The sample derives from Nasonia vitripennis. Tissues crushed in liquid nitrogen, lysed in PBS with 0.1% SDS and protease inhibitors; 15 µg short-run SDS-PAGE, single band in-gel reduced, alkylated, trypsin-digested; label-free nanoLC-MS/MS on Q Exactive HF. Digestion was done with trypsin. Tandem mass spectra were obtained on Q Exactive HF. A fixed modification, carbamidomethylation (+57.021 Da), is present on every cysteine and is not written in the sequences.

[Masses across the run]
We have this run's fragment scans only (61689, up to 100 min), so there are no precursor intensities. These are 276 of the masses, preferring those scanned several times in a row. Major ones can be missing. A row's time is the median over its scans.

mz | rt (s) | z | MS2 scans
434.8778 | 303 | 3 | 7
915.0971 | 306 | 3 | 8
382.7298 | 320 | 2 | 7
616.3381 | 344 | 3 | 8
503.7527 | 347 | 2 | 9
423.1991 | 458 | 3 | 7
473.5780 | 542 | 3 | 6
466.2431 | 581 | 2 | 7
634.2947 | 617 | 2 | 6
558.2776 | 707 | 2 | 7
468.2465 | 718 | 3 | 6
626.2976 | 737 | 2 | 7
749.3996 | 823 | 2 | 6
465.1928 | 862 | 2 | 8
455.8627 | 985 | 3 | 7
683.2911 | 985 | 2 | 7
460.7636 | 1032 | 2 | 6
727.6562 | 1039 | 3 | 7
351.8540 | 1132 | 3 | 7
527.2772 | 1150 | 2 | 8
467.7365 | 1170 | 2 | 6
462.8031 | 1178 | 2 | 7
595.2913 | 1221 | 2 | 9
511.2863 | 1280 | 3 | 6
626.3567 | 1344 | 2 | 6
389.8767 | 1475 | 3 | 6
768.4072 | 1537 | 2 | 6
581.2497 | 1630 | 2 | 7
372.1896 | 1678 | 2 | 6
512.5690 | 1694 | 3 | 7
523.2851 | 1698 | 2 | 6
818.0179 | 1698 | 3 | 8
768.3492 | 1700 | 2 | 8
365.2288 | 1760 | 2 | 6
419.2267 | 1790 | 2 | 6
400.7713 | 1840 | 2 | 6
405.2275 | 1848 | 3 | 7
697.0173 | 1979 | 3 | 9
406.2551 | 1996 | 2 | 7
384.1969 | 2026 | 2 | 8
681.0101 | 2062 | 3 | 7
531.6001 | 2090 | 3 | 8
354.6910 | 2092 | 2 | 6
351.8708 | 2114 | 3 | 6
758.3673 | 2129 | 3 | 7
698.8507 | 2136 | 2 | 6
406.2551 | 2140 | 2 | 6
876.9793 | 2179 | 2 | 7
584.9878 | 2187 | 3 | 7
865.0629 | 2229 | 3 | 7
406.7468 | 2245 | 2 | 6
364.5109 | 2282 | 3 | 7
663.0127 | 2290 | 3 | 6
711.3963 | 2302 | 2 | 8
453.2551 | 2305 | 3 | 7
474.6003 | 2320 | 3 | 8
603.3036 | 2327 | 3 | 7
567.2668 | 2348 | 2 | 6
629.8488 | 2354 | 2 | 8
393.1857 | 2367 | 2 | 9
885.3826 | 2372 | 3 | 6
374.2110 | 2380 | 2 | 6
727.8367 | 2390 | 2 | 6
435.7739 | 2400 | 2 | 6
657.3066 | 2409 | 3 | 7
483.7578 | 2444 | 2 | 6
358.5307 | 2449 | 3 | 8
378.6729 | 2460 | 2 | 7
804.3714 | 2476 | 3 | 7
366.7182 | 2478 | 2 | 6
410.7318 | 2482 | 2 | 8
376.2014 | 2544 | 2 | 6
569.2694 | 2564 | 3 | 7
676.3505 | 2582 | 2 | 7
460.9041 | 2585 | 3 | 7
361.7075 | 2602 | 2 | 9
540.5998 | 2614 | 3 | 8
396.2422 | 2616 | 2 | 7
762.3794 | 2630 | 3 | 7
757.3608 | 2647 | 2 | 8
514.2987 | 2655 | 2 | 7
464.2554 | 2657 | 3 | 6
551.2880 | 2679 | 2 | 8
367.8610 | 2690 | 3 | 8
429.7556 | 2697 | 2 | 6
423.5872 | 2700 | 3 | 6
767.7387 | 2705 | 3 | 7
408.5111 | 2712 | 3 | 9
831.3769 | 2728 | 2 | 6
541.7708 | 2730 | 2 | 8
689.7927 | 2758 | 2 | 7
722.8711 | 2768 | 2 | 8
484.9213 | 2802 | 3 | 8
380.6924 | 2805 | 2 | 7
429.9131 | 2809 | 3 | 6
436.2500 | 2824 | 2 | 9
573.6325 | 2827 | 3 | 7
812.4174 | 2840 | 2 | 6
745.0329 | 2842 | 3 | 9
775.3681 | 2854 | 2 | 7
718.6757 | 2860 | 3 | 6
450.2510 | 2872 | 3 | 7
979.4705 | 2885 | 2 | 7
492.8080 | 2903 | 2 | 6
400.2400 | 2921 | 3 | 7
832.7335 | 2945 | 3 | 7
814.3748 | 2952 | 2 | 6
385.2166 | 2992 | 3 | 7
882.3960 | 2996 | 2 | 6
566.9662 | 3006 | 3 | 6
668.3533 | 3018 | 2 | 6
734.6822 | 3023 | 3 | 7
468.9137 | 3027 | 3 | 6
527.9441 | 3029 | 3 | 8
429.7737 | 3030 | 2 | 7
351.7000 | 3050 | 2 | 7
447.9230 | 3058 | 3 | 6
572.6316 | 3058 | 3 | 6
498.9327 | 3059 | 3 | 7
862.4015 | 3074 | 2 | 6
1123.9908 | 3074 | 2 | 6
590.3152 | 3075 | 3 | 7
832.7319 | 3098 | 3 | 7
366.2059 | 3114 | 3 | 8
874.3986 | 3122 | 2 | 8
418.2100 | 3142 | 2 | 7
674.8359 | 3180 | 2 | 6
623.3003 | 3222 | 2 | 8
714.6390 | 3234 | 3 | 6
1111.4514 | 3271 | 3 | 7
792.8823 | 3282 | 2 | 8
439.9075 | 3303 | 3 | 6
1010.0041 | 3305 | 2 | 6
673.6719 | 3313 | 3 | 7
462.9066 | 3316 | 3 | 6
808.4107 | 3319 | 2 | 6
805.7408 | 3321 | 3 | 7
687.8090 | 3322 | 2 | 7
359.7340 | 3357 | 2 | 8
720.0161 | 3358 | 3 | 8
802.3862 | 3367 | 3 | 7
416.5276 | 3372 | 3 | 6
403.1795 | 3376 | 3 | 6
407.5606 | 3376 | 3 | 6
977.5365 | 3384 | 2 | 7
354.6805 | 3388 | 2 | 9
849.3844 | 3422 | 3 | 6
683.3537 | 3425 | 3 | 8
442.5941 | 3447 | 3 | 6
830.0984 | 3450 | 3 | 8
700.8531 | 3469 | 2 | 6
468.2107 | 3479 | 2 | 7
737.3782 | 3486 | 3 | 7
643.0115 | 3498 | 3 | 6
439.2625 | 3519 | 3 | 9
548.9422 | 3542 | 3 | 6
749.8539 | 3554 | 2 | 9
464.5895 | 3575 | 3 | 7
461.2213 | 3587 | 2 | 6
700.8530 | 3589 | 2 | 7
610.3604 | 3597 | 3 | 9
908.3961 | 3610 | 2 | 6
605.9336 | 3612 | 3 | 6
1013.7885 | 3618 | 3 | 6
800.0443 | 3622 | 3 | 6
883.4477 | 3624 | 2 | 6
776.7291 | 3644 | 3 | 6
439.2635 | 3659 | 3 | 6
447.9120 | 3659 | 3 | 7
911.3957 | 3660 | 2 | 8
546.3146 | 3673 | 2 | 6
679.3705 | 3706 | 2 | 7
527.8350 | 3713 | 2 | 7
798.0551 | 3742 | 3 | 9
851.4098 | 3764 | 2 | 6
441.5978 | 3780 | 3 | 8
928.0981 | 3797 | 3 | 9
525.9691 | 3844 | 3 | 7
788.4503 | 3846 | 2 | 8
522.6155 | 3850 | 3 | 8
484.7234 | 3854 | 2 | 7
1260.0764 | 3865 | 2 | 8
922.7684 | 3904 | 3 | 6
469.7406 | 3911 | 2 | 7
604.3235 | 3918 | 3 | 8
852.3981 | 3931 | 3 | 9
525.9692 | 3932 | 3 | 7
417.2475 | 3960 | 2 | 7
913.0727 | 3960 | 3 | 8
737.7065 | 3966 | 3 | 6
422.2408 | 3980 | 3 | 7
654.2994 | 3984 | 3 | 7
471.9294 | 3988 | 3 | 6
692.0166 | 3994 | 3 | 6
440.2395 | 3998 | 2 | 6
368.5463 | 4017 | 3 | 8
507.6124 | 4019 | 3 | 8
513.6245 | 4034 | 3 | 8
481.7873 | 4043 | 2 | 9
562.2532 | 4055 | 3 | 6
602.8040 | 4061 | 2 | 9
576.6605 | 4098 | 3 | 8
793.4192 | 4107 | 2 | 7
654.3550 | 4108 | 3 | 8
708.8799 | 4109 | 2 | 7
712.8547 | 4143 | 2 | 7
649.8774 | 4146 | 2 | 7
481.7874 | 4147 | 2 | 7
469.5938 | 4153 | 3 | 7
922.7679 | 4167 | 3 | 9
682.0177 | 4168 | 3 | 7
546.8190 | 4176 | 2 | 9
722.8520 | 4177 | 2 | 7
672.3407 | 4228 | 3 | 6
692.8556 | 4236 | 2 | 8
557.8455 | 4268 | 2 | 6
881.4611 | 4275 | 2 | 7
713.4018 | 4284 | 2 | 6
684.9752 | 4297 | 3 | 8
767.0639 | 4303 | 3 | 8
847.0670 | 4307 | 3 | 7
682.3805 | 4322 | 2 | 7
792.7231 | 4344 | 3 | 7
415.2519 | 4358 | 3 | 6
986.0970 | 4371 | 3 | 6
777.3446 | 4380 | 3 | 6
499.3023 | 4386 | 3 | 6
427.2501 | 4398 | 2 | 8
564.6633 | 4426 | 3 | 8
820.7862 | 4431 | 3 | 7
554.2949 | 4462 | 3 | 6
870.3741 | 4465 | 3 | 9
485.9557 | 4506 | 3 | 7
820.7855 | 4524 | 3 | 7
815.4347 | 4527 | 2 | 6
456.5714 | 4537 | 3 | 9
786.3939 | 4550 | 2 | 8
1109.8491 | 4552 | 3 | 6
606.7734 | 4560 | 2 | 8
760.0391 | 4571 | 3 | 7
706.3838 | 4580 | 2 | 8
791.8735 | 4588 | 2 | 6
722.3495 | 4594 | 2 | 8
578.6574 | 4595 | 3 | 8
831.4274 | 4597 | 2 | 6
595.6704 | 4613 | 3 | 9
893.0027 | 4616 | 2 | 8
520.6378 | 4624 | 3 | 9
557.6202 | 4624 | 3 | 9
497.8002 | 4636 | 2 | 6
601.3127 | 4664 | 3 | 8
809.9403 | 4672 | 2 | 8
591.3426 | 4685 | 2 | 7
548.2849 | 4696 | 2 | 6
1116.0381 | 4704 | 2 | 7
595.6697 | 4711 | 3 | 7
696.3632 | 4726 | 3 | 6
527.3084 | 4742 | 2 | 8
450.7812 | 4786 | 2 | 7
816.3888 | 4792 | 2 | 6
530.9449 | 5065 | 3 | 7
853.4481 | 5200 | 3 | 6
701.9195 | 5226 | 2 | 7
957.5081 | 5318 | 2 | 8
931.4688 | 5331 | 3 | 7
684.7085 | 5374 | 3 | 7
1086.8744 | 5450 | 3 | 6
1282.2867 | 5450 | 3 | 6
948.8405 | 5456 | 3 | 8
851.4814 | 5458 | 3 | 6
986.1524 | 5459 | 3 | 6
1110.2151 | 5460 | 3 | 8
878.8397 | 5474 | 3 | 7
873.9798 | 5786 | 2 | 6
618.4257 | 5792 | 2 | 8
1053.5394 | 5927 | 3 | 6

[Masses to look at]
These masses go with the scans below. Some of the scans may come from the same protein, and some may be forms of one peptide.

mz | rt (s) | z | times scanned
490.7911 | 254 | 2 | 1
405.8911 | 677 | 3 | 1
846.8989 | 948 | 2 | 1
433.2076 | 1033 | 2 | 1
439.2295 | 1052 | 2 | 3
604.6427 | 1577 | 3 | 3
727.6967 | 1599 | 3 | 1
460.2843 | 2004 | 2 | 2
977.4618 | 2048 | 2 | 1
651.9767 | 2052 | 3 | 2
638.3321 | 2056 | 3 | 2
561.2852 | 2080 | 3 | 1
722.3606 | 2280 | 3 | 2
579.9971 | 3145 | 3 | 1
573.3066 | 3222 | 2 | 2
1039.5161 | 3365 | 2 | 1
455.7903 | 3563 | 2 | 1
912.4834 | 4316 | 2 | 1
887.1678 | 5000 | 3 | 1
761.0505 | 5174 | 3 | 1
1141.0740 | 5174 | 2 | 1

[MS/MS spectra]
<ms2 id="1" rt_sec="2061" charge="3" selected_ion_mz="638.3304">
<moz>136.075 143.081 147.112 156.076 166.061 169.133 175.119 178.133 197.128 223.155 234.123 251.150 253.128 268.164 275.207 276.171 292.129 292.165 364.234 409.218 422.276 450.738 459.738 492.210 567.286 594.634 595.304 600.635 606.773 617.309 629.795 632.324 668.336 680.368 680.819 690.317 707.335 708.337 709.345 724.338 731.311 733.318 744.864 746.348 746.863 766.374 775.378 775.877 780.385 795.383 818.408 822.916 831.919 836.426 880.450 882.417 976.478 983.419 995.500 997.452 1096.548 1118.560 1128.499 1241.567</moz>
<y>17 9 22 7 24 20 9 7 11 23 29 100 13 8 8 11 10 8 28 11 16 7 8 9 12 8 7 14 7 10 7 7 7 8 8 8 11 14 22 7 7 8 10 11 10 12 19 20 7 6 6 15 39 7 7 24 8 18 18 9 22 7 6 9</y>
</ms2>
Candidates:
  LHLGSTAHTLSEEDFKK (prob. 0.99)
Protein: vesicle-fusing ATPase (100118923, A0A7M7H6P5)
Interpreted peaks: 147.112 is y1 | 223.155 is a2 | 251.150 is b2 | 275.207 is y2 | 276.171 is internal FK | 364.234 is b3 | 409.218 is b8++ | 422.276 is y3 | 450.738 is b9-H2O++ | 459.738 is b9++ | 600.635 is y16+++ | 617.309 is y10++ | 632.324 is precursor-H2O+++ | 680.368 is b7 | 746.348 is b14++ | 746.863 is y13++ | 766.374 is y14-H2O++ | 775.378 is y14++ | 775.877 is y14++ isotope | 795.383 is y6 | 822.916 is y15-H2O++ | 831.919 is y15++ | 882.417 is y7 | 995.500 is y8 | 1096.548 is y9

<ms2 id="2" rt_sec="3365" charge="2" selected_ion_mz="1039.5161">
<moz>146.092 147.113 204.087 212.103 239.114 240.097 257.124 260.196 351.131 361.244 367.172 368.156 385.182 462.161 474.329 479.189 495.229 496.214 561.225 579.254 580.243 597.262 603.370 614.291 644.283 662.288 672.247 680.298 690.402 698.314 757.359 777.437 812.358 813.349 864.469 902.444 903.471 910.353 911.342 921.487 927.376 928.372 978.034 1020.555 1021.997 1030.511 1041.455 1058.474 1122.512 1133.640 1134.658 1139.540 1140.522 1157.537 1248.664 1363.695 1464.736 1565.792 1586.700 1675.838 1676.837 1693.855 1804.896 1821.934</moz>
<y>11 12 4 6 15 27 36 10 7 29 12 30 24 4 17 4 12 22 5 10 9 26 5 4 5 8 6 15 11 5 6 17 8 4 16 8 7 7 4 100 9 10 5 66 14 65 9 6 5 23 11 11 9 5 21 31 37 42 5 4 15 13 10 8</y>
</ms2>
Candidates:
  QQQQTTDDIVGSSSEITLK (prob. 0.99)
Protein: RRM domain-containing protein (A0A7M7QIR9)
Interpreted peaks: 147.113 is y1 | 239.114 is b2-H2O | 240.097 is b2-NH3 | 257.124 is b2 | 260.196 is y2 | 361.244 is y3 | 367.172 is b3-H2O | 368.156 is b3-NH3 | 385.182 is b3 | 474.329 is y4 | 495.229 is b4-H2O | 496.214 is b4-NH3 | 597.262 is b5-NH3 | 603.370 is y5 | 614.291 is b5 | 690.402 is y6 | 698.314 is b6-NH3 | 777.437 is y7 | 812.358 is b7-H2O | 864.469 is y8 | 902.444 is y17-H2O++ | 903.471 is y9-H2O | 921.487 is y9 | 927.376 is b8-H2O | 928.372 is b8-NH3 | 1020.555 is y10 | 1030.511 is precursor-H2O++ | 1041.455 is b9-NH3 | 1058.474 is b9 | 1133.640 is y11 | 1139.540 is b10-H2O | 1140.522 is b10-NH3 | 1157.537 is b10 | 1248.664 is y12 | 1363.695 is y13 | 1464.736 is y14 | 1565.792 is y15 | 1586.700 is b15-H2O | 1675.838 is y16-H2O | 1676.837 is y16-NH3 | 1693.855 is y16 | 1804.896 is y17-NH3

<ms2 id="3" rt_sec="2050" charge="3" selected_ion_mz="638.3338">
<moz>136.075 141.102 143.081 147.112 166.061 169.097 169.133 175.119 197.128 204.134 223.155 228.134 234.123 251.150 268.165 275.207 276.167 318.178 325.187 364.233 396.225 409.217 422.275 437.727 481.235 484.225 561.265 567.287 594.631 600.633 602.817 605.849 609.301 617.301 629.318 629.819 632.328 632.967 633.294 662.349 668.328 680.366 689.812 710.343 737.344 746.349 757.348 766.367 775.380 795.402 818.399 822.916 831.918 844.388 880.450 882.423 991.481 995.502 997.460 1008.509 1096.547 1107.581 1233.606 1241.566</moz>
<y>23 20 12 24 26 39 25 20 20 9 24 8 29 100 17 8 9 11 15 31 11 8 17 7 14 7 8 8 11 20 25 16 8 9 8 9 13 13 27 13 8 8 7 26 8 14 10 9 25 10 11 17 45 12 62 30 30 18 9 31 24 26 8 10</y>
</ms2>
Same precursor as scan 1 and at about the same time. Shared peaks include scan 1's y3, y7, y8, y9, y10++, y14++, y15++ and y16+++.
Candidates:
  LHLGSTAHTLSEEDFKK (prob. 0.90)
Protein: vesicle-fusing ATPase (100118923, A0A7M7H6P5)
Interpreted peaks: 147.112 is y1 | 223.155 is a2 | 251.150 is b2 | 275.207 is y2 | 364.233 is b3 | 409.217 is b8++ | 422.275 is y3 | 600.633 is y16+++ | 617.301 is y10++ | 632.328 is precursor-H2O+++ | 680.366 is b7 | 737.344 is b14-H2O++ | 746.349 is b14++ | 766.367 is y14-H2O++ | 775.380 is y14++ | 822.916 is y15-H2O++ | 831.918 is y15++ | 882.423 is y7 | 995.502 is y8 | 1096.547 is y9 | 1233.606 is y10
Looks chimeric with: APVQGLTQYNGK, 2+, precursor 638.34. Ions: 169.097 is b2 | 204.134 is y2 | 268.165 is b3 | 318.178 is y3 | 396.225 is b4 | 481.235 is y4 | 609.301 is y5 | 710.343 is y6 | 880.450 is y8 | 1008.509 is y9 | 1107.581 is y10

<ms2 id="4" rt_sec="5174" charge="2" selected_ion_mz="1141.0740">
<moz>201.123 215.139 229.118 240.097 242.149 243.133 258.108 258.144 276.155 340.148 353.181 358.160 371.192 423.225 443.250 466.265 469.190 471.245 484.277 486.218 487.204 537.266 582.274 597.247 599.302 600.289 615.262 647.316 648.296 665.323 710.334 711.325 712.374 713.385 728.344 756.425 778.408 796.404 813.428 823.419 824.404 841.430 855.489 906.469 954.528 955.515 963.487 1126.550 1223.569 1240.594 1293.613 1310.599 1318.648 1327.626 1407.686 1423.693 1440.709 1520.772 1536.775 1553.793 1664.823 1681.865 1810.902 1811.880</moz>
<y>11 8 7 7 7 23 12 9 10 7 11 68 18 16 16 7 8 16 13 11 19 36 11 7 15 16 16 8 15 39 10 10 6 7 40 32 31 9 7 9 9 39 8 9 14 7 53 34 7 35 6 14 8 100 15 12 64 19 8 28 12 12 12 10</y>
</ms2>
Candidates:
  IEDIEQLLSNYGQIQNFEK (prob. 0.99)
Protein: RRM domain-containing protein (A0A7M7QIR9)
Interpreted peaks: 201.123 is internal LS | 215.139 is a2 | 229.118 is internal DI | 240.097 is internal EQ-H2O | 242.149 is internal QL | 243.133 is b2 | 258.108 is internal EQ | 258.144 is y2-H2O | 276.155 is y2 | 340.148 is b3-H2O | 353.181 is internal IEQ-H2O | 358.160 is b3 | 371.192 is internal IEQ | 423.225 is y3 | 443.250 is a4 | 471.245 is b4 | 484.277 is internal IEQL | 486.218 is internal DIEQ | 487.204 is internal EDIE | 537.266 is y4 | 582.274 is b5-H2O | 600.289 is b5 | 647.316 is y5-H2O | 648.296 is y5-NH3 | 665.323 is y5 | 710.334 is b6-H2O | 711.325 is b6-NH3 | 728.344 is b6 | 778.408 is y6 | 813.428 is a7 | 823.419 is b7-H2O | 824.404 is b7-NH3 | 841.430 is b7 | 906.469 is y7 | 963.487 is y8 | 1126.550 is y9 | 1223.569 is y10-NH3 | 1240.594 is y10 | 1310.599 is y11-NH3 | 1318.648 is b11 | 1327.626 is y11 | 1423.693 is y12-NH3 | 1440.709 is y12 | 1536.775 is y13-NH3 | 1553.793 is y13 | 1664.823 is y14-NH3 | 1681.865 is y14 | 1810.902 is y15

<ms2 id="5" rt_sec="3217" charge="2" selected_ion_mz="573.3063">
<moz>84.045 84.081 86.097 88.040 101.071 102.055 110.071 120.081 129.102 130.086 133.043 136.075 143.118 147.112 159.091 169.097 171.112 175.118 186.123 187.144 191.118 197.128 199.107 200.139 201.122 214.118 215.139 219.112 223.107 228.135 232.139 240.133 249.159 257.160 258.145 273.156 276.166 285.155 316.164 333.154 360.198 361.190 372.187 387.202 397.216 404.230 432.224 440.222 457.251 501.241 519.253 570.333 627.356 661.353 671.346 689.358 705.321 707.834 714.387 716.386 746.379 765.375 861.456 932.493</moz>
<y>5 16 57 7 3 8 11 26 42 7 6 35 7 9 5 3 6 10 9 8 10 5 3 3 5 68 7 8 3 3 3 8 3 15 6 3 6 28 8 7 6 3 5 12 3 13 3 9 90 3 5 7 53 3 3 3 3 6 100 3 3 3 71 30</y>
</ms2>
Candidates:
  GGVAFSGLPGAGR (prob. 0.99)
Protein: RRM domain-containing protein (A0A7M7QIR9)
Interpreted peaks: 86.097 is immonium L/I | 120.081 is immonium F | 143.118 is internal VA-CO | 171.112 is internal VA | 175.118 is y1 | 186.123 is a3 | 191.118 is internal AF-CO | 214.118 is b3 | 219.112 is internal AF | 228.135 is internal GVA | 232.139 is y2 | 240.133 is internal SGL-H2O | 257.160 is a4 | 258.145 is internal SGL | 285.155 is b4 | 360.198 is y4 | 404.230 is a5 | 432.224 is b5 | 440.222 is y5-NH3 | 457.251 is y5 | 501.241 is b6-H2O | 519.253 is b6 | 570.333 is y6 | 627.356 is y7 | 671.346 is b8-H2O | 689.358 is b8 | 714.387 is y8 | 861.456 is y9 | 932.493 is y10

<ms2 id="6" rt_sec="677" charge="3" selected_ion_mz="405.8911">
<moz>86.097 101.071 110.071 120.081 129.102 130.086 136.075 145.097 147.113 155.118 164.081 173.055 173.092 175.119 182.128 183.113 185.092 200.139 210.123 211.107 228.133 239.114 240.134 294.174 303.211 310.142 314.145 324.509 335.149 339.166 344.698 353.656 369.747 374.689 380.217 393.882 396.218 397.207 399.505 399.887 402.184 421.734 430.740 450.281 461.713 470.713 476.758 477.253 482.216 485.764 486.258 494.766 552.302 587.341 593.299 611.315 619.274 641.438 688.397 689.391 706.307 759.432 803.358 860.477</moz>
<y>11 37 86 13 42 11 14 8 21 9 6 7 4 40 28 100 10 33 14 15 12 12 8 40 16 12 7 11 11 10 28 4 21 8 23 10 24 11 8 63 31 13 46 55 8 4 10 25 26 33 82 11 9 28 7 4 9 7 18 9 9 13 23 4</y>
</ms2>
Candidates:
  QVQTATHFKR (prob. 0.99)
Protein: vesicle-fusing ATPase (100118923, A0A7M7H6P5)
Interpreted peaks: 101.071 is a1 | 110.071 is immonium H | 120.081 is immonium F | 145.097 is internal TA-CO | 173.092 is internal TA | 175.119 is y1 | 200.139 is a2 | 210.123 is b2-H2O | 211.107 is b2-NH3 | 228.133 is b2 | 239.114 is internal TH | 294.174 is y4++ | 303.211 is y2 | 339.166 is b3-NH3 | 344.698 is y5++ | 374.689 is b7-H2O++ | 380.217 is y6++ | 399.887 is precursor-H2O+++ | 421.734 is y7-H2O++ | 430.740 is y7++ | 450.281 is y3 | 485.764 is y8-H2O++ | 486.258 is y8-NH3++ | 494.766 is y8++ | 587.341 is y4 | 611.315 is b6-H2O | 759.432 is y6 | 860.477 is y7

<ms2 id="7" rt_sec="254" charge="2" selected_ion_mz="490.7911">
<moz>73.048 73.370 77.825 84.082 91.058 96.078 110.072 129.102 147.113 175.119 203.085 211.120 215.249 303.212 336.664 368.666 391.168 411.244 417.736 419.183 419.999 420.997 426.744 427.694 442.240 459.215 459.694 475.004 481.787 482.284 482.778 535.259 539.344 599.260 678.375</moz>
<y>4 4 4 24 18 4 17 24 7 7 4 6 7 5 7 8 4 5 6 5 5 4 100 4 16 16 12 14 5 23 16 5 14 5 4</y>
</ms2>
Candidates:
  ARVDVHRK (prob. 0.90)
Protein: RRM domain-containing protein (A0A7M7QIR9)
Interpreted peaks: 84.082 is immonium K-NH3 | 110.072 is immonium H | 129.102 is y1-H2O | 147.113 is y1 | 211.120 is b2-NH3 | 303.212 is y2 | 417.736 is b7++ | 442.240 is b4 | 481.787 is precursor-H2O++ | 482.284 is precursor-NH3++ | 539.344 is y4 | 678.375 is b6

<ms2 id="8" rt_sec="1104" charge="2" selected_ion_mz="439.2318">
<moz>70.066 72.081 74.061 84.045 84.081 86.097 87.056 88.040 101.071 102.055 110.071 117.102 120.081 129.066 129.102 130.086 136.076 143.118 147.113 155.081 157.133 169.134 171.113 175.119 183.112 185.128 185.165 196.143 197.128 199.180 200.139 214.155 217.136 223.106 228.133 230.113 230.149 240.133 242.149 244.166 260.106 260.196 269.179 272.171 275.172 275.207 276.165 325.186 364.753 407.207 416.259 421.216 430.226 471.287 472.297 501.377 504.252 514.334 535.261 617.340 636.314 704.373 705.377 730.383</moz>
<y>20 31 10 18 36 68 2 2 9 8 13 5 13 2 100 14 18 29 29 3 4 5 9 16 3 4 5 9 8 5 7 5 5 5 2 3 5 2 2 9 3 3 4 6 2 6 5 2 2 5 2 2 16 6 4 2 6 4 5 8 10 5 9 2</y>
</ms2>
Candidates:
  QITQMTR (prob. 0.98)
Protein: RRM domain-containing protein (A0A7M7QIR9)
Interpreted peaks: 74.061 is immonium T | 84.045 is immonium Q-NH3 | 86.097 is immonium L/I | 101.071 is a1 | 175.119 is y1 | 214.155 is a2 | 242.149 is b2 | 276.165 is y2 | 325.186 is b3-H2O | 407.207 is y3 | 430.226 is precursor-H2O++ | 535.261 is y4 | 636.314 is y5

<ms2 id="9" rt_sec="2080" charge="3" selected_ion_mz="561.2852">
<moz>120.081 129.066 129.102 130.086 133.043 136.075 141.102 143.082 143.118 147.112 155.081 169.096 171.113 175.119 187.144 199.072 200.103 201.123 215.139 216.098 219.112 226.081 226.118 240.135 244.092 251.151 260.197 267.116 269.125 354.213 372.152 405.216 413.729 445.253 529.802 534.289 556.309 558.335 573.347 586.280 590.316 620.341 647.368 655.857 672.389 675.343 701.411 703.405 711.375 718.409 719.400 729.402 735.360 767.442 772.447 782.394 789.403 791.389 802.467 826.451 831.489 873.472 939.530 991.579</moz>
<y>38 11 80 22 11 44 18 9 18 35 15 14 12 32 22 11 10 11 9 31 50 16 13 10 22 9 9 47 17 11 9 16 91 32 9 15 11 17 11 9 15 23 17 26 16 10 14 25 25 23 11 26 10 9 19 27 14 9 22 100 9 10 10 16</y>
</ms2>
Candidates:
  NEQAGAATHVISENIK (prob. 0.90)
Protein: DNA-directed RNA polymerase subunit (A0A7M7GLI8)
Interpreted peaks: 129.102 is y1-H2O | 130.086 is y1-NH3 | 147.112 is y1 | 200.103 is internal AGA | 216.098 is a2 | 226.081 is b2-H2O | 244.092 is b2 | 260.197 is y2 | 372.152 is b3 | 556.309 is y10++ | 590.316 is y5 | 620.341 is y12++ | 655.857 is y13++ | 703.405 is y6 | 711.375 is y14-NH3++ | 802.467 is y7 | 939.530 is y8
Looks chimeric with: YMPGNIAAQR, 2+, precursor 560.78. Ions: 175.119 is y1 | 445.253 is y4 | 558.335 is y5 | 729.402 is y7 | 826.451 is y8

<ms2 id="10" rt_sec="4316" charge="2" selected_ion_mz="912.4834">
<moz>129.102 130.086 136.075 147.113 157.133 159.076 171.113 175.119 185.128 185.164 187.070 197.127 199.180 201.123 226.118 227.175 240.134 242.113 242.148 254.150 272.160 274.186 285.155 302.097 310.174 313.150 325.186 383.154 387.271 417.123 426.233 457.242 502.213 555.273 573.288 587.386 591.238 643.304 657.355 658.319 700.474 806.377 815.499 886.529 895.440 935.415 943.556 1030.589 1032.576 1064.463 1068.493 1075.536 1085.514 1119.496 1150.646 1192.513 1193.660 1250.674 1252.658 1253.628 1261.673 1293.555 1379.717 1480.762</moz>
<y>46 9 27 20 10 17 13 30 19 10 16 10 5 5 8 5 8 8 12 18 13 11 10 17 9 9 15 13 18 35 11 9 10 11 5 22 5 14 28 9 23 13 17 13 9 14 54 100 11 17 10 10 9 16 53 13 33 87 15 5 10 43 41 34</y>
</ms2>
Candidates:
  LASATEGYSGADISIIVR at M+1 (prob. 0.99)
Protein: vesicle-fusing ATPase (100118923, A0A7M7H6P5)
Interpreted peaks: 136.075 is immonium Y | 157.133 is a2 | 159.076 is internal AS | 175.119 is y1 | 185.128 is b2 | 187.070 is internal EG | 199.180 is internal II-CO | 201.123 is internal IS | 227.175 is internal II | 254.150 is b3-H2O | 272.160 is b3 | 274.186 is y2 | 325.186 is b4-H2O | 387.271 is y3 | 426.233 is b5-H2O | 555.273 is b6-H2O | 573.288 is b6 | 587.386 is y5 | 700.474 is y6 | 815.499 is y7 | 886.529 is y8 | 943.556 is y9 | 1030.589 is y10 | 1193.660 is y11 | 1250.674 is y12 | 1379.717 is y13 | 1480.762 is y14

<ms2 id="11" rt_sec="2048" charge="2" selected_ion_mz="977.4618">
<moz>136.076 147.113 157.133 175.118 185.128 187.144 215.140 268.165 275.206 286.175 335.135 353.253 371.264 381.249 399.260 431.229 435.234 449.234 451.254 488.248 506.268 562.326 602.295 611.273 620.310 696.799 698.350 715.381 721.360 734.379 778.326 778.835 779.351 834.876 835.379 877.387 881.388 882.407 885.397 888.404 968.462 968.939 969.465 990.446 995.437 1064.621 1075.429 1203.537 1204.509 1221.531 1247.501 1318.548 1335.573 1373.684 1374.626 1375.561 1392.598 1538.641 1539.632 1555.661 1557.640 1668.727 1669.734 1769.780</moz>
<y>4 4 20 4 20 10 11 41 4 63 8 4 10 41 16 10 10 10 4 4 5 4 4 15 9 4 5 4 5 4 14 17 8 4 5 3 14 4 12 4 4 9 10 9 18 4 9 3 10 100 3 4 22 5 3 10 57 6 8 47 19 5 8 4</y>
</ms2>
Candidates:
  AITIYGNPENCTNACKK (prob. 0.99)
Protein: RRM domain-containing protein (A0A7M7QIR9)
Interpreted peaks: 136.076 is immonium Y | 147.113 is y1 | 157.133 is a2 | 185.128 is b2 | 187.144 is internal IT-CO | 215.140 is internal IT | 268.165 is b3-H2O | 275.206 is y2 | 286.175 is b3 | 335.135 is internal YGN | 371.264 is a4 | 381.249 is b4-H2O | 399.260 is b4 | 435.234 is y3 | 506.268 is y4 | 562.326 is b5 | 611.273 is y10++ | 620.310 is y5 | 696.799 is y12++ | 715.381 is b7-H2O | 721.360 is y6 | 778.326 is y13++ | 778.835 is y13++ isotope | 834.876 is y14++ | 835.379 is y14++ isotope | 881.388 is y7 | 885.397 is y15++ | 968.462 is precursor-H2O++ | 968.939 is precursor-NH3++ | 995.437 is y8 | 1203.537 is y10-H2O | 1204.509 is y10-NH3 | 1221.531 is y10 | 1318.548 is y11-NH3 | 1335.573 is y11 | 1375.561 is y12-NH3 | 1392.598 is y12 | 1538.641 is y13-NH3 | 1539.632 is y13-NH3 isotope | 1555.661 is y13 | 1668.727 is y14 | 1669.734 is y14 isotope | 1769.780 is y15

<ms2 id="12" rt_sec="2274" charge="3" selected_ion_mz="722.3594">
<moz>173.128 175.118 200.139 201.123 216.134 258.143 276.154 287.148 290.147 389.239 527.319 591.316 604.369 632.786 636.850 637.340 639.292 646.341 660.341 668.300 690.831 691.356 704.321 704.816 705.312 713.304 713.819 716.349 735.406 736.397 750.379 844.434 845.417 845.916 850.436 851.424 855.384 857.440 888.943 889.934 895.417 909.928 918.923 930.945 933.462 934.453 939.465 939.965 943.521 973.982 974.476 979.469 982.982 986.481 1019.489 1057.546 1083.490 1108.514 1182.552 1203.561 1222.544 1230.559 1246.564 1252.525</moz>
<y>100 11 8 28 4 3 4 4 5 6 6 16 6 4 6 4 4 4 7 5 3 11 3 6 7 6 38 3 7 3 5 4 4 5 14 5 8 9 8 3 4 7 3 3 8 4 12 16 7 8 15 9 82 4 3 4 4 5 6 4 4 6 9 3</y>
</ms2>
Candidates:
  SLSTTRPTVNEEDMSKLEK (prob. 0.90)
Protein: vesicle-fusing ATPase (100118923, A0A7M7H6P5)
Interpreted peaks: 173.128 is a2 | 201.123 is b2 | 216.134 is internal SK | 258.143 is y2-H2O | 276.154 is y2 | 389.239 is y3 | 604.369 is y5 | 646.341 is b6 | 716.349 is precursor-H2O+++ | 735.406 is y6 | 850.436 is y7 | 930.945 is y16-NH3++ | 939.465 is y16++ | 939.965 is y16++ isotope | 943.521 is b9 | 973.982 is y17-H2O++ | 974.476 is y17-NH3++ | 979.469 is y8 | 982.982 is y17++ | 1057.546 is b10 | 1108.514 is y9 | 1222.544 is y10

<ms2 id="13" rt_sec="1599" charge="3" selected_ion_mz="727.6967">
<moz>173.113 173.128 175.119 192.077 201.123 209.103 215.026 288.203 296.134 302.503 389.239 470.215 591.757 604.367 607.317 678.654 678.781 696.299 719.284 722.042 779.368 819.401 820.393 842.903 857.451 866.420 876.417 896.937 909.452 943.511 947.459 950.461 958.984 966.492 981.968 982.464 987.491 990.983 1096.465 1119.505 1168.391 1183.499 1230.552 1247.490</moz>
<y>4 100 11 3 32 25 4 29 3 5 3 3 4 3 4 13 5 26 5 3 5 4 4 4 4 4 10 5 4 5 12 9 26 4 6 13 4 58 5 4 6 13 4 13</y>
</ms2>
Against scan 12, this peptide measures about 16.01 Da heavier. Shared peaks include scan 12's b2, b9, y3 and y5. Shifted by that mass, divided by the ion's charge: that scan's y16++ to 947.459, y17++ to 990.983.
Candidates:
  SLSTTRPTVNEEDM(+15.99)SKLEK (prob. 0.90)
Protein: vesicle-fusing ATPase (100118923, A0A7M7H6P5)
Interpreted peaks: 173.128 is a2 | 201.123 is b2 | 389.239 is y3 | 604.367 is y5 | 866.420 is y7 | 896.937 is b16++ | 943.511 is b9 | 947.459 is y16++ | 958.984 is y17-CH4SO++ | 981.968 is y17-H2O++ | 982.464 is y17-NH3++ | 990.983 is y17++

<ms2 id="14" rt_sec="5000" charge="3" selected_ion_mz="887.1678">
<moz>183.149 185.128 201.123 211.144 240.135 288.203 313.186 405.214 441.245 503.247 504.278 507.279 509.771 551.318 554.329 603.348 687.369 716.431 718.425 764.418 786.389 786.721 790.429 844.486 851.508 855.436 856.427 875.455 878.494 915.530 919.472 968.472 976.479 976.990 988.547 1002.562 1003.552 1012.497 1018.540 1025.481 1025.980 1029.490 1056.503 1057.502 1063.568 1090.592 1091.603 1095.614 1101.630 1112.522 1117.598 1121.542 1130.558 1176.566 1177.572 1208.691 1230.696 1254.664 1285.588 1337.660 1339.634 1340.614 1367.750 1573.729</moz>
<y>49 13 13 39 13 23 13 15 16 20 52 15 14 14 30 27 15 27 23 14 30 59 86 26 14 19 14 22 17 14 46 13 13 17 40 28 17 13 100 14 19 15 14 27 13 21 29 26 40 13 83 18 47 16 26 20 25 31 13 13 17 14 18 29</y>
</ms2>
Candidates:
  AIDKLNGYLLLGSALVVEPSVASTTK (prob. 0.90)
Protein: RRM domain-containing protein (A0A7M7QIR9)
Interpreted peaks: 185.128 is b2 | 507.279 is y5 | 509.771 is y10++ | 551.318 is b10++ | 790.429 is y8 | 875.455 is b8 | 919.472 is y9 | 988.547 is b9 | 1018.540 is y10 | 1101.630 is b10 | 1117.598 is y11 | 1230.696 is y12
Looks chimeric with: ALQQLPTVIADNGGYDSAQLVSELR, 3+, precursor 886.80. Ions: 288.203 is y2 | 313.186 is b3 | 441.245 is b4 | 504.278 is y4 | 554.329 is b5 | 603.348 is y5 | 716.431 is y6 | 844.486 is y7 | 915.530 is y8 | 1002.562 is y9 | 1337.660 is y12

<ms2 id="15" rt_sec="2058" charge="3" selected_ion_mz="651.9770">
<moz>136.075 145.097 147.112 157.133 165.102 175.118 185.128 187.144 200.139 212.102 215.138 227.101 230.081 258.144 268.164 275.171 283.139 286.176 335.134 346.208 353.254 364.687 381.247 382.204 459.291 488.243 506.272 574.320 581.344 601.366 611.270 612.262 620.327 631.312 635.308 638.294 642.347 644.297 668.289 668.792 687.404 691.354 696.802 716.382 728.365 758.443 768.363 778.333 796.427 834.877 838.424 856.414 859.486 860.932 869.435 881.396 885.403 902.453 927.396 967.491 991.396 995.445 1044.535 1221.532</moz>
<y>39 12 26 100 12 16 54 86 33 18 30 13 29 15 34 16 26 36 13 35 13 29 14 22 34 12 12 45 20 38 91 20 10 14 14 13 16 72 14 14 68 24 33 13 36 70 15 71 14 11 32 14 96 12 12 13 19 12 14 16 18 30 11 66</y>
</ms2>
Same neutral mass as scan 11, at another charge and at about the same time. Recurring here: scan 11's y7, y8, y10, y10++, y12++, y13++, y14++ and y15++.
Candidates:
  AITIYGNPENCTNACKK (prob. 0.99)
Protein: RRM domain-containing protein (A0A7M7QIR9)
Interpreted peaks: 136.075 is immonium Y | 147.112 is y1 | 157.133 is a2 | 185.128 is b2 | 268.164 is b3-H2O | 286.176 is b3 | 335.134 is internal YGN | 381.247 is b4-H2O | 506.272 is y4 | 611.270 is y10++ | 668.289 is y11++ | 668.792 is y11++ isotope | 696.802 is y12++ | 778.333 is y13++ | 834.877 is y14++ | 881.396 is y7 | 885.403 is y15++ | 995.445 is y8 | 1221.532 is y10
Looks chimeric with: AKPNAVTNNGQTALDIAQK, 3+, precursor 652.02. Ions: 200.139 is b2 | 275.171 is y2 | 346.208 is y3 | 459.291 is y4 | 574.320 is y5 | 687.404 is y6 | 758.443 is y7 | 796.427 is b8 | 859.486 is y8 | 967.491 is b10

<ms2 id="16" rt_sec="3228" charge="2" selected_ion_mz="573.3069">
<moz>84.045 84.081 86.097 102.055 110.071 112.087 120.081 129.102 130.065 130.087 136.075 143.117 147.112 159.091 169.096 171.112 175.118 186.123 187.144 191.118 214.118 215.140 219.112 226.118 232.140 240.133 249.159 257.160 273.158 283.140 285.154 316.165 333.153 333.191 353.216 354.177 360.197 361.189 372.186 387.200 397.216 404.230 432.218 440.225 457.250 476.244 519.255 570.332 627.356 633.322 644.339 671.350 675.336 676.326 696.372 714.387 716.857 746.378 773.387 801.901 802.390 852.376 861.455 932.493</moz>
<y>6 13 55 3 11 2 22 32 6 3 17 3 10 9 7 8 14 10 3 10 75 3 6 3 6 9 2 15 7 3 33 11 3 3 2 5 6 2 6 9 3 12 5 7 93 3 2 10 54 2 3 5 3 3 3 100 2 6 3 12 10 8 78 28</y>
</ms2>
The same precursor as scan 5 and at about the same time. Recurring here: that scan's y2, y4, y5, y6, y7, y8, y9 and y10.
Candidates:
  GGVAFSGLPGAGR (prob. 0.99)
Protein: RRM domain-containing protein (A0A7M7QIR9)
Interpreted peaks: 86.097 is immonium L/I | 112.087 is immonium R-NH3 | 120.081 is immonium F | 143.117 is internal VA-CO | 171.112 is internal VA | 175.118 is y1 | 186.123 is a3 | 191.118 is internal AF-CO | 214.118 is b3 | 219.112 is internal AF | 226.118 is internal PGA | 232.140 is y2 | 257.160 is a4 | 283.140 is internal PGAG | 285.154 is b4 | 360.197 is y4 | 404.230 is a5 | 432.218 is b5 | 440.225 is y5-NH3 | 457.250 is y5 | 519.255 is b6 | 570.332 is y6 | 627.356 is y7 | 671.350 is b8-H2O | 696.372 is y8-H2O | 714.387 is y8 | 861.455 is y9 | 932.493 is y10

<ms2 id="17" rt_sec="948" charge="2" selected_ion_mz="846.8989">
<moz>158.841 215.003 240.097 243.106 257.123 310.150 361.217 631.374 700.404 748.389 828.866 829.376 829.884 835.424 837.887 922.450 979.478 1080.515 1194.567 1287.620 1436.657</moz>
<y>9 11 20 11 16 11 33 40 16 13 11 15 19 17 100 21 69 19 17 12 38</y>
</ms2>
Candidates:
  QQAGNNTGSSGSSGVSVR (prob. 0.90)
Protein: FAM21/CAPZIP domain-containing protein (A0A7M7T679)
Interpreted peaks: 240.097 is b2-NH3 | 243.106 is internal AGN | 257.123 is b2 | 310.150 is b3-H2O | 361.217 is y3 | 748.389 is y8 | 835.424 is y9 | 837.887 is precursor-H2O++ | 922.450 is y10 | 979.478 is y11 | 1080.515 is y12 | 1194.567 is y13 | 1436.657 is y16

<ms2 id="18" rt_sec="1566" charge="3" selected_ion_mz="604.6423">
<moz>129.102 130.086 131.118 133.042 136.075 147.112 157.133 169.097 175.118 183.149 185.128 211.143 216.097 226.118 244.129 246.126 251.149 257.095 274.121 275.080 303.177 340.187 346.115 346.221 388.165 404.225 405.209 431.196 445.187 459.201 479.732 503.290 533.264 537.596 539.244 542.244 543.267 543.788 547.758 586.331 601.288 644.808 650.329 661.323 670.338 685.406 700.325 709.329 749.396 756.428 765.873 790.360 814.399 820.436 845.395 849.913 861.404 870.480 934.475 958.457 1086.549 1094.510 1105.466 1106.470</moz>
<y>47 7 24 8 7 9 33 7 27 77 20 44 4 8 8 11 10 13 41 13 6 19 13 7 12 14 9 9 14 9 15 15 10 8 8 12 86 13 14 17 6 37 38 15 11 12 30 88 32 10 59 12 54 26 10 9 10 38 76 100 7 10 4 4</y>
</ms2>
Candidates:
  IAPLESDKPAEQQTER (prob. 0.99)
Protein: RRM domain-containing protein (A0A7M7QIR9)
Interpreted peaks: 157.133 is a2 | 169.097 is internal AP | 175.118 is y1 | 183.149 is internal PL-CO | 185.128 is b2 | 211.143 is internal PL | 244.129 is internal DK | 340.187 is internal PLE | 405.209 is y3 | 479.732 is y8++ | 533.264 is y4 | 542.244 is internal PLESD | 543.267 is y14+++ | 601.288 is y10++ | 644.808 is y11++ | 661.323 is y5 | 670.338 is internal PLESDK | 700.325 is y12-H2O++ | 709.329 is y12++ | 765.873 is y13++ | 790.360 is y6 | 814.399 is y14++ | 849.913 is y15++ | 861.404 is y7 | 934.475 is b9-NH3 | 958.457 is y8 | 1086.549 is y9
Looks chimeric with: ICNAVM(+15.99)VTQR, 2+, precursor 604.30. Ions: 274.121 is b2 | 303.177 is y2 | 388.165 is b3 | 404.225 is y3 | 459.201 is b4 | 503.290 is y4 | 650.329 is y5 | 749.396 is y6 | 820.436 is y7 | 1094.510 is y9

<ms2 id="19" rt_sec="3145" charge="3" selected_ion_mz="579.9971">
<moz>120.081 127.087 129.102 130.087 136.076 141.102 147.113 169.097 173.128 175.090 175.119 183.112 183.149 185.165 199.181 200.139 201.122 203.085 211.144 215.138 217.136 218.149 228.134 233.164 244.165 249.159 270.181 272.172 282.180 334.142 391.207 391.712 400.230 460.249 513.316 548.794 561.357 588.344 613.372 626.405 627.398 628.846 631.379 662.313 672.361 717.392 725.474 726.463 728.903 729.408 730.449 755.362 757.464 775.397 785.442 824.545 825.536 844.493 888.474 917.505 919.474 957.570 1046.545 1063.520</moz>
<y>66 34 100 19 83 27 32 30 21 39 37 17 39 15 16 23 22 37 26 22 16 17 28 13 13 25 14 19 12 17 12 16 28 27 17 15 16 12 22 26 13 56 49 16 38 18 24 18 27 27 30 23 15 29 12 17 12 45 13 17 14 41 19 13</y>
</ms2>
Candidates:
  APILSPIETVEKPTSR (prob. 0.99)
Protein: FAM21/CAPZIP domain-containing protein (A0A7M7T679)
Interpreted peaks: 141.102 is a2 | 169.097 is b2 | 175.119 is y1 | 282.180 is b3 | 460.249 is y4 | 588.344 is y5 | 628.846 is y11++ | 672.361 is y12++ | 717.392 is y6 | 728.903 is y13++ | 729.408 is y13++ isotope | 785.442 is y14++ | 917.505 is y8 | 1046.545 is y9
Looks chimeric with: AMLNVSQVVAK, 2+, precursor 580.33. Ions: 147.113 is y1 | 203.085 is b2 | 218.149 is y2 | 631.379 is y6 | 730.449 is y7 | 844.493 is y8 | 957.570 is y9

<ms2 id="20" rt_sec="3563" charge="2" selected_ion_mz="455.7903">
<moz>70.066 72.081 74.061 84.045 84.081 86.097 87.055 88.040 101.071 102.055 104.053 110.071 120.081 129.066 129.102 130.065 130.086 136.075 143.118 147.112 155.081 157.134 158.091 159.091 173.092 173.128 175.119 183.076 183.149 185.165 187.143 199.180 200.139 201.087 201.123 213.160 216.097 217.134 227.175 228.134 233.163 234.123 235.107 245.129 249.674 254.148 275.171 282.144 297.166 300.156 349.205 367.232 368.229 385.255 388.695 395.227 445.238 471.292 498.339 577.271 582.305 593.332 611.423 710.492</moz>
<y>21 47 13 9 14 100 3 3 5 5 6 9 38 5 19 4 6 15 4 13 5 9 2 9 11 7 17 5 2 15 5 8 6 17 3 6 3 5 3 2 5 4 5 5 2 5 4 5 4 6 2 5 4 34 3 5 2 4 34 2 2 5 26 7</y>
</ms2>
Candidates:
  EAVILPLR (prob. 0.99)
Protein: vesicle-fusing ATPase (100118923, A0A7M7H6P5)
Interpreted peaks: 70.066 is immonium P | 72.081 is immonium V | 84.045 is immonium E-H2O | 86.097 is immonium L/I | 102.055 is a1 | 158.091 is y1-NH3 | 173.092 is a2 | 175.119 is y1 | 183.076 is b2-H2O | 185.165 is internal VI-CO | 199.180 is internal IL-CO | 201.087 is b2 | 213.160 is internal VI | 227.175 is internal IL | 249.674 is y4++ | 282.144 is b3-H2O | 300.156 is b3 | 368.229 is y3-NH3 | 385.255 is y3 | 395.227 is b4-H2O | 498.339 is y4 | 611.423 is y5 | 710.492 is y6

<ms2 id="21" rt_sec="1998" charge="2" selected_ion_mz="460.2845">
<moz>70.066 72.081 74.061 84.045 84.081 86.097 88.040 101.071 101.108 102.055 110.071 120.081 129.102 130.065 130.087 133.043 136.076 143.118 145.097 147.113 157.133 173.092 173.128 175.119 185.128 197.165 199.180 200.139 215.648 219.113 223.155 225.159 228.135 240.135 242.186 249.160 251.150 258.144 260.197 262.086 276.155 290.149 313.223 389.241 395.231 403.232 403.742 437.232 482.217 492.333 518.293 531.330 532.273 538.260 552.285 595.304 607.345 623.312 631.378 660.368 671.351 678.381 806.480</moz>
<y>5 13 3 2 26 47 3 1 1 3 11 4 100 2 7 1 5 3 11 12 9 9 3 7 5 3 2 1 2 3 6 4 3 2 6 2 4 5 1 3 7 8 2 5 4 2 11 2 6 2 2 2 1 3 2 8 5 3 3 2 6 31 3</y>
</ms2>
Candidates:
  LKAFALEK (prob. 0.85)
Protein: glutathione transferase (100116992, K7J2N2)
Interpreted peaks: 84.045 is immonium E-H2O | 84.081 is immonium K-NH3 | 86.097 is immonium L/I | 101.108 is immonium K | 102.055 is immonium E | 120.081 is immonium F | 129.102 is y1-H2O | 130.087 is y1-NH3 | 147.113 is y1 | 225.159 is b2-NH3 | 242.186 is b2 | 258.144 is y2-H2O | 276.155 is y2 | 290.149 is internal AFA | 313.223 is b3 | 389.241 is y3 | 395.231 is y7-NH3++ | 403.232 is internal AFAL | 403.742 is y7++ | 531.330 is b5 | 607.345 is y5 | 660.368 is y6-H2O | 678.381 is y6 | 806.480 is y7

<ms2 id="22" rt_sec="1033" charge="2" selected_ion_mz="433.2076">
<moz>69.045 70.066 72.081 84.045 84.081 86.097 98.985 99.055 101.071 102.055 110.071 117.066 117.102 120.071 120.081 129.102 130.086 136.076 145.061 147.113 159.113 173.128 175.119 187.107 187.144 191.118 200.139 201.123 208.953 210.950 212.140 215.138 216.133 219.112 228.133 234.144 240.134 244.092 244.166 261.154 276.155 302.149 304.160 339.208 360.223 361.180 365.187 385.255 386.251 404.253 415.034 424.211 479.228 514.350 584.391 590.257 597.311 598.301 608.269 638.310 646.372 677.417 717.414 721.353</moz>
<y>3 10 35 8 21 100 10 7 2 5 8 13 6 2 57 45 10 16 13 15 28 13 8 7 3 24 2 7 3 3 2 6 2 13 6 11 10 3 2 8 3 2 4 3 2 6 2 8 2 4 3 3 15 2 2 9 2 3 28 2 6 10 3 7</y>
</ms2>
Candidates:
  GSIENMSK (prob. 0.99)
Protein: RRM domain-containing protein (A0A7M7QIR9)
Interpreted peaks: 84.045 is immonium E-H2O | 84.081 is immonium K-NH3 | 86.097 is immonium L/I | 102.055 is immonium E | 117.066 is a2 | 129.102 is y1-H2O | 130.086 is y1-NH3 | 145.061 is b2 | 147.113 is y1 | 216.133 is y2-H2O | 234.144 is y2 | 240.134 is b3-H2O | 361.180 is y6++ | 365.187 is y3 | 479.228 is y4 | 590.257 is y5-H2O | 608.269 is y5 | 721.353 is y6

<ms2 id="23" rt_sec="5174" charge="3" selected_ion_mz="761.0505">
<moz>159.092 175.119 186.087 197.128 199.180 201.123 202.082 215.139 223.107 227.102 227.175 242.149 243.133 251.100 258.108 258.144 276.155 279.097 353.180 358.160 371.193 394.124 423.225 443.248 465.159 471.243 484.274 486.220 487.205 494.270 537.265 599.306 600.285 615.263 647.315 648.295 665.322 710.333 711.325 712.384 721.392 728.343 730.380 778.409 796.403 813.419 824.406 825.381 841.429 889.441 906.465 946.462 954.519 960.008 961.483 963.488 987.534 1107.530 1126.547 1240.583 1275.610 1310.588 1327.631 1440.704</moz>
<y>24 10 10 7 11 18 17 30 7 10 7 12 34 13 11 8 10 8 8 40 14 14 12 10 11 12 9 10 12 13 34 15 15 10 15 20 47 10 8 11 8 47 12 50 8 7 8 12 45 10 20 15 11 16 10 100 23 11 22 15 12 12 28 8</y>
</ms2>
Same neutral mass as scan 4, at another charge and at about the same time. Shared peaks include that scan's y5, y6, y7, y8, y9, y10, y11 and y12.
Candidates:
  IEDIEQLLSNYGQIQNFEK (prob. 0.99)
Protein: RRM domain-containing protein (A0A7M7QIR9)
Interpreted peaks: 186.087 is internal GQ | 199.180 is internal LL-CO | 201.123 is internal LS | 202.082 is internal SN | 215.139 is a2 | 227.175 is internal LL | 242.149 is internal QL | 243.133 is b2 | 258.108 is internal EQ | 258.144 is y2-H2O | 276.155 is y2 | 353.180 is internal IEQ-H2O | 358.160 is b3 | 371.193 is internal IEQ | 423.225 is y3 | 443.248 is a4 | 471.243 is b4 | 484.274 is internal IEQL | 486.220 is internal DIEQ | 487.205 is internal EDIE | 537.265 is y4 | 600.285 is b5 | 647.315 is y5-H2O | 648.295 is y5-NH3 | 665.322 is y5 | 710.333 is b6-H2O | 711.325 is b6-NH3 | 728.343 is b6 | 778.409 is y6 | 824.406 is b7-NH3 | 841.429 is b7 | 889.441 is y7-NH3 | 906.465 is y7 | 946.462 is y8-NH3 | 954.519 is b8 | 963.488 is y8 | 1126.547 is y9 | 1240.583 is y10 | 1310.588 is y11-NH3 | 1327.631 is y11 | 1440.704 is y12

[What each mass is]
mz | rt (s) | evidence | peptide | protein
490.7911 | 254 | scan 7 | ARVDVHRK | RRM domain-containing protein (A0A7M7QIR9)
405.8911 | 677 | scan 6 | QVQTATHFKR | vesicle-fusing ATPase (A0A7M7H6P5)
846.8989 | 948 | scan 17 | QQAGNNTGSSGSSGVSVR | FAM21/CAPZIP domain-containing protein (A0A7M7T679)
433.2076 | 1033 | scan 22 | GSIENMSK | RRM domain-containing protein (A0A7M7QIR9)
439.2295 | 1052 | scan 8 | QITQMTR | RRM domain-containing protein (A0A7M7QIR9)
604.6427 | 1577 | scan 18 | IAPLESDKPAEQQTER | RRM domain-containing protein (A0A7M7QIR9)
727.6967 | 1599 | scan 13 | SLSTTRPTVNEEDM(+15.99)SKLEK | vesicle-fusing ATPase (A0A7M7H6P5)
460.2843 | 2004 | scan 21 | LKAFALEK | glutathione transferase (K7J2N2)
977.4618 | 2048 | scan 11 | AITIYGNPENCTNACKK | RRM domain-containing protein (A0A7M7QIR9)
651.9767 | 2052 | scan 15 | AITIYGNPENCTNACKK | RRM domain-containing protein (A0A7M7QIR9)
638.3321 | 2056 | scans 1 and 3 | LHLGSTAHTLSEEDFKK | vesicle-fusing ATPase (A0A7M7H6P5)
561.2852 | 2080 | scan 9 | NEQAGAATHVISENIK | DNA-directed RNA polymerase subunit (A0A7M7GLI8)
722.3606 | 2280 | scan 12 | SLSTTRPTVNEEDMSKLEK | vesicle-fusing ATPase (A0A7M7H6P5)
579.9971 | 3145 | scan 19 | APILSPIETVEKPTSR | FAM21/CAPZIP domain-containing protein (A0A7M7T679)
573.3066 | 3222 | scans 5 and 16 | GGVAFSGLPGAGR | RRM domain-containing protein (A0A7M7QIR9)
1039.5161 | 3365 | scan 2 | QQQQTTDDIVGSSSEITLK | RRM domain-containing protein (A0A7M7QIR9)
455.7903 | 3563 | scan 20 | EAVILPLR | vesicle-fusing ATPase (A0A7M7H6P5)
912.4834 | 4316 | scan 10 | LASATEGYSGADISIIVR at M+1 | vesicle-fusing ATPase (A0A7M7H6P5)
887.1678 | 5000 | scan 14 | AIDKLNGYLLLGSALVVEPSVASTTK | RRM domain-containing protein (A0A7M7QIR9)
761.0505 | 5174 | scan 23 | IEDIEQLLSNYGQIQNFEK | RRM domain-containing protein (A0A7M7QIR9)
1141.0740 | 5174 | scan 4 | IEDIEQLLSNYGQIQNFEK | RRM domain-containing protein (A0A7M7QIR9)

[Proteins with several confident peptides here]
- Scans 1, 3, 6, 10, 12, 13 and 20: 5 peptides of vesicle-fusing ATPase (100118923, A0A7M7H6P5). These scans cover residues 145-152, 309-343, 352-361 and 414-432 of its 441 residues.
- Scans 2, 4, 5, 7, 8, 11, 14, 15, 16, 18, 22 and 23: 9 peptides of RRM domain-containing protein (A0A7M7QIR9). These scans cover residues 53-78, 117-135, 191-203, 231-245, 254-270, 332-350, 401-408 and 520-535 of its 722 residues.
- Scans 17 and 19: 2 peptides of FAM21/CAPZIP domain-containing protein (A0A7M7T679). These scans cover residues 582-599 and 1372-1387 of its 1677 residues.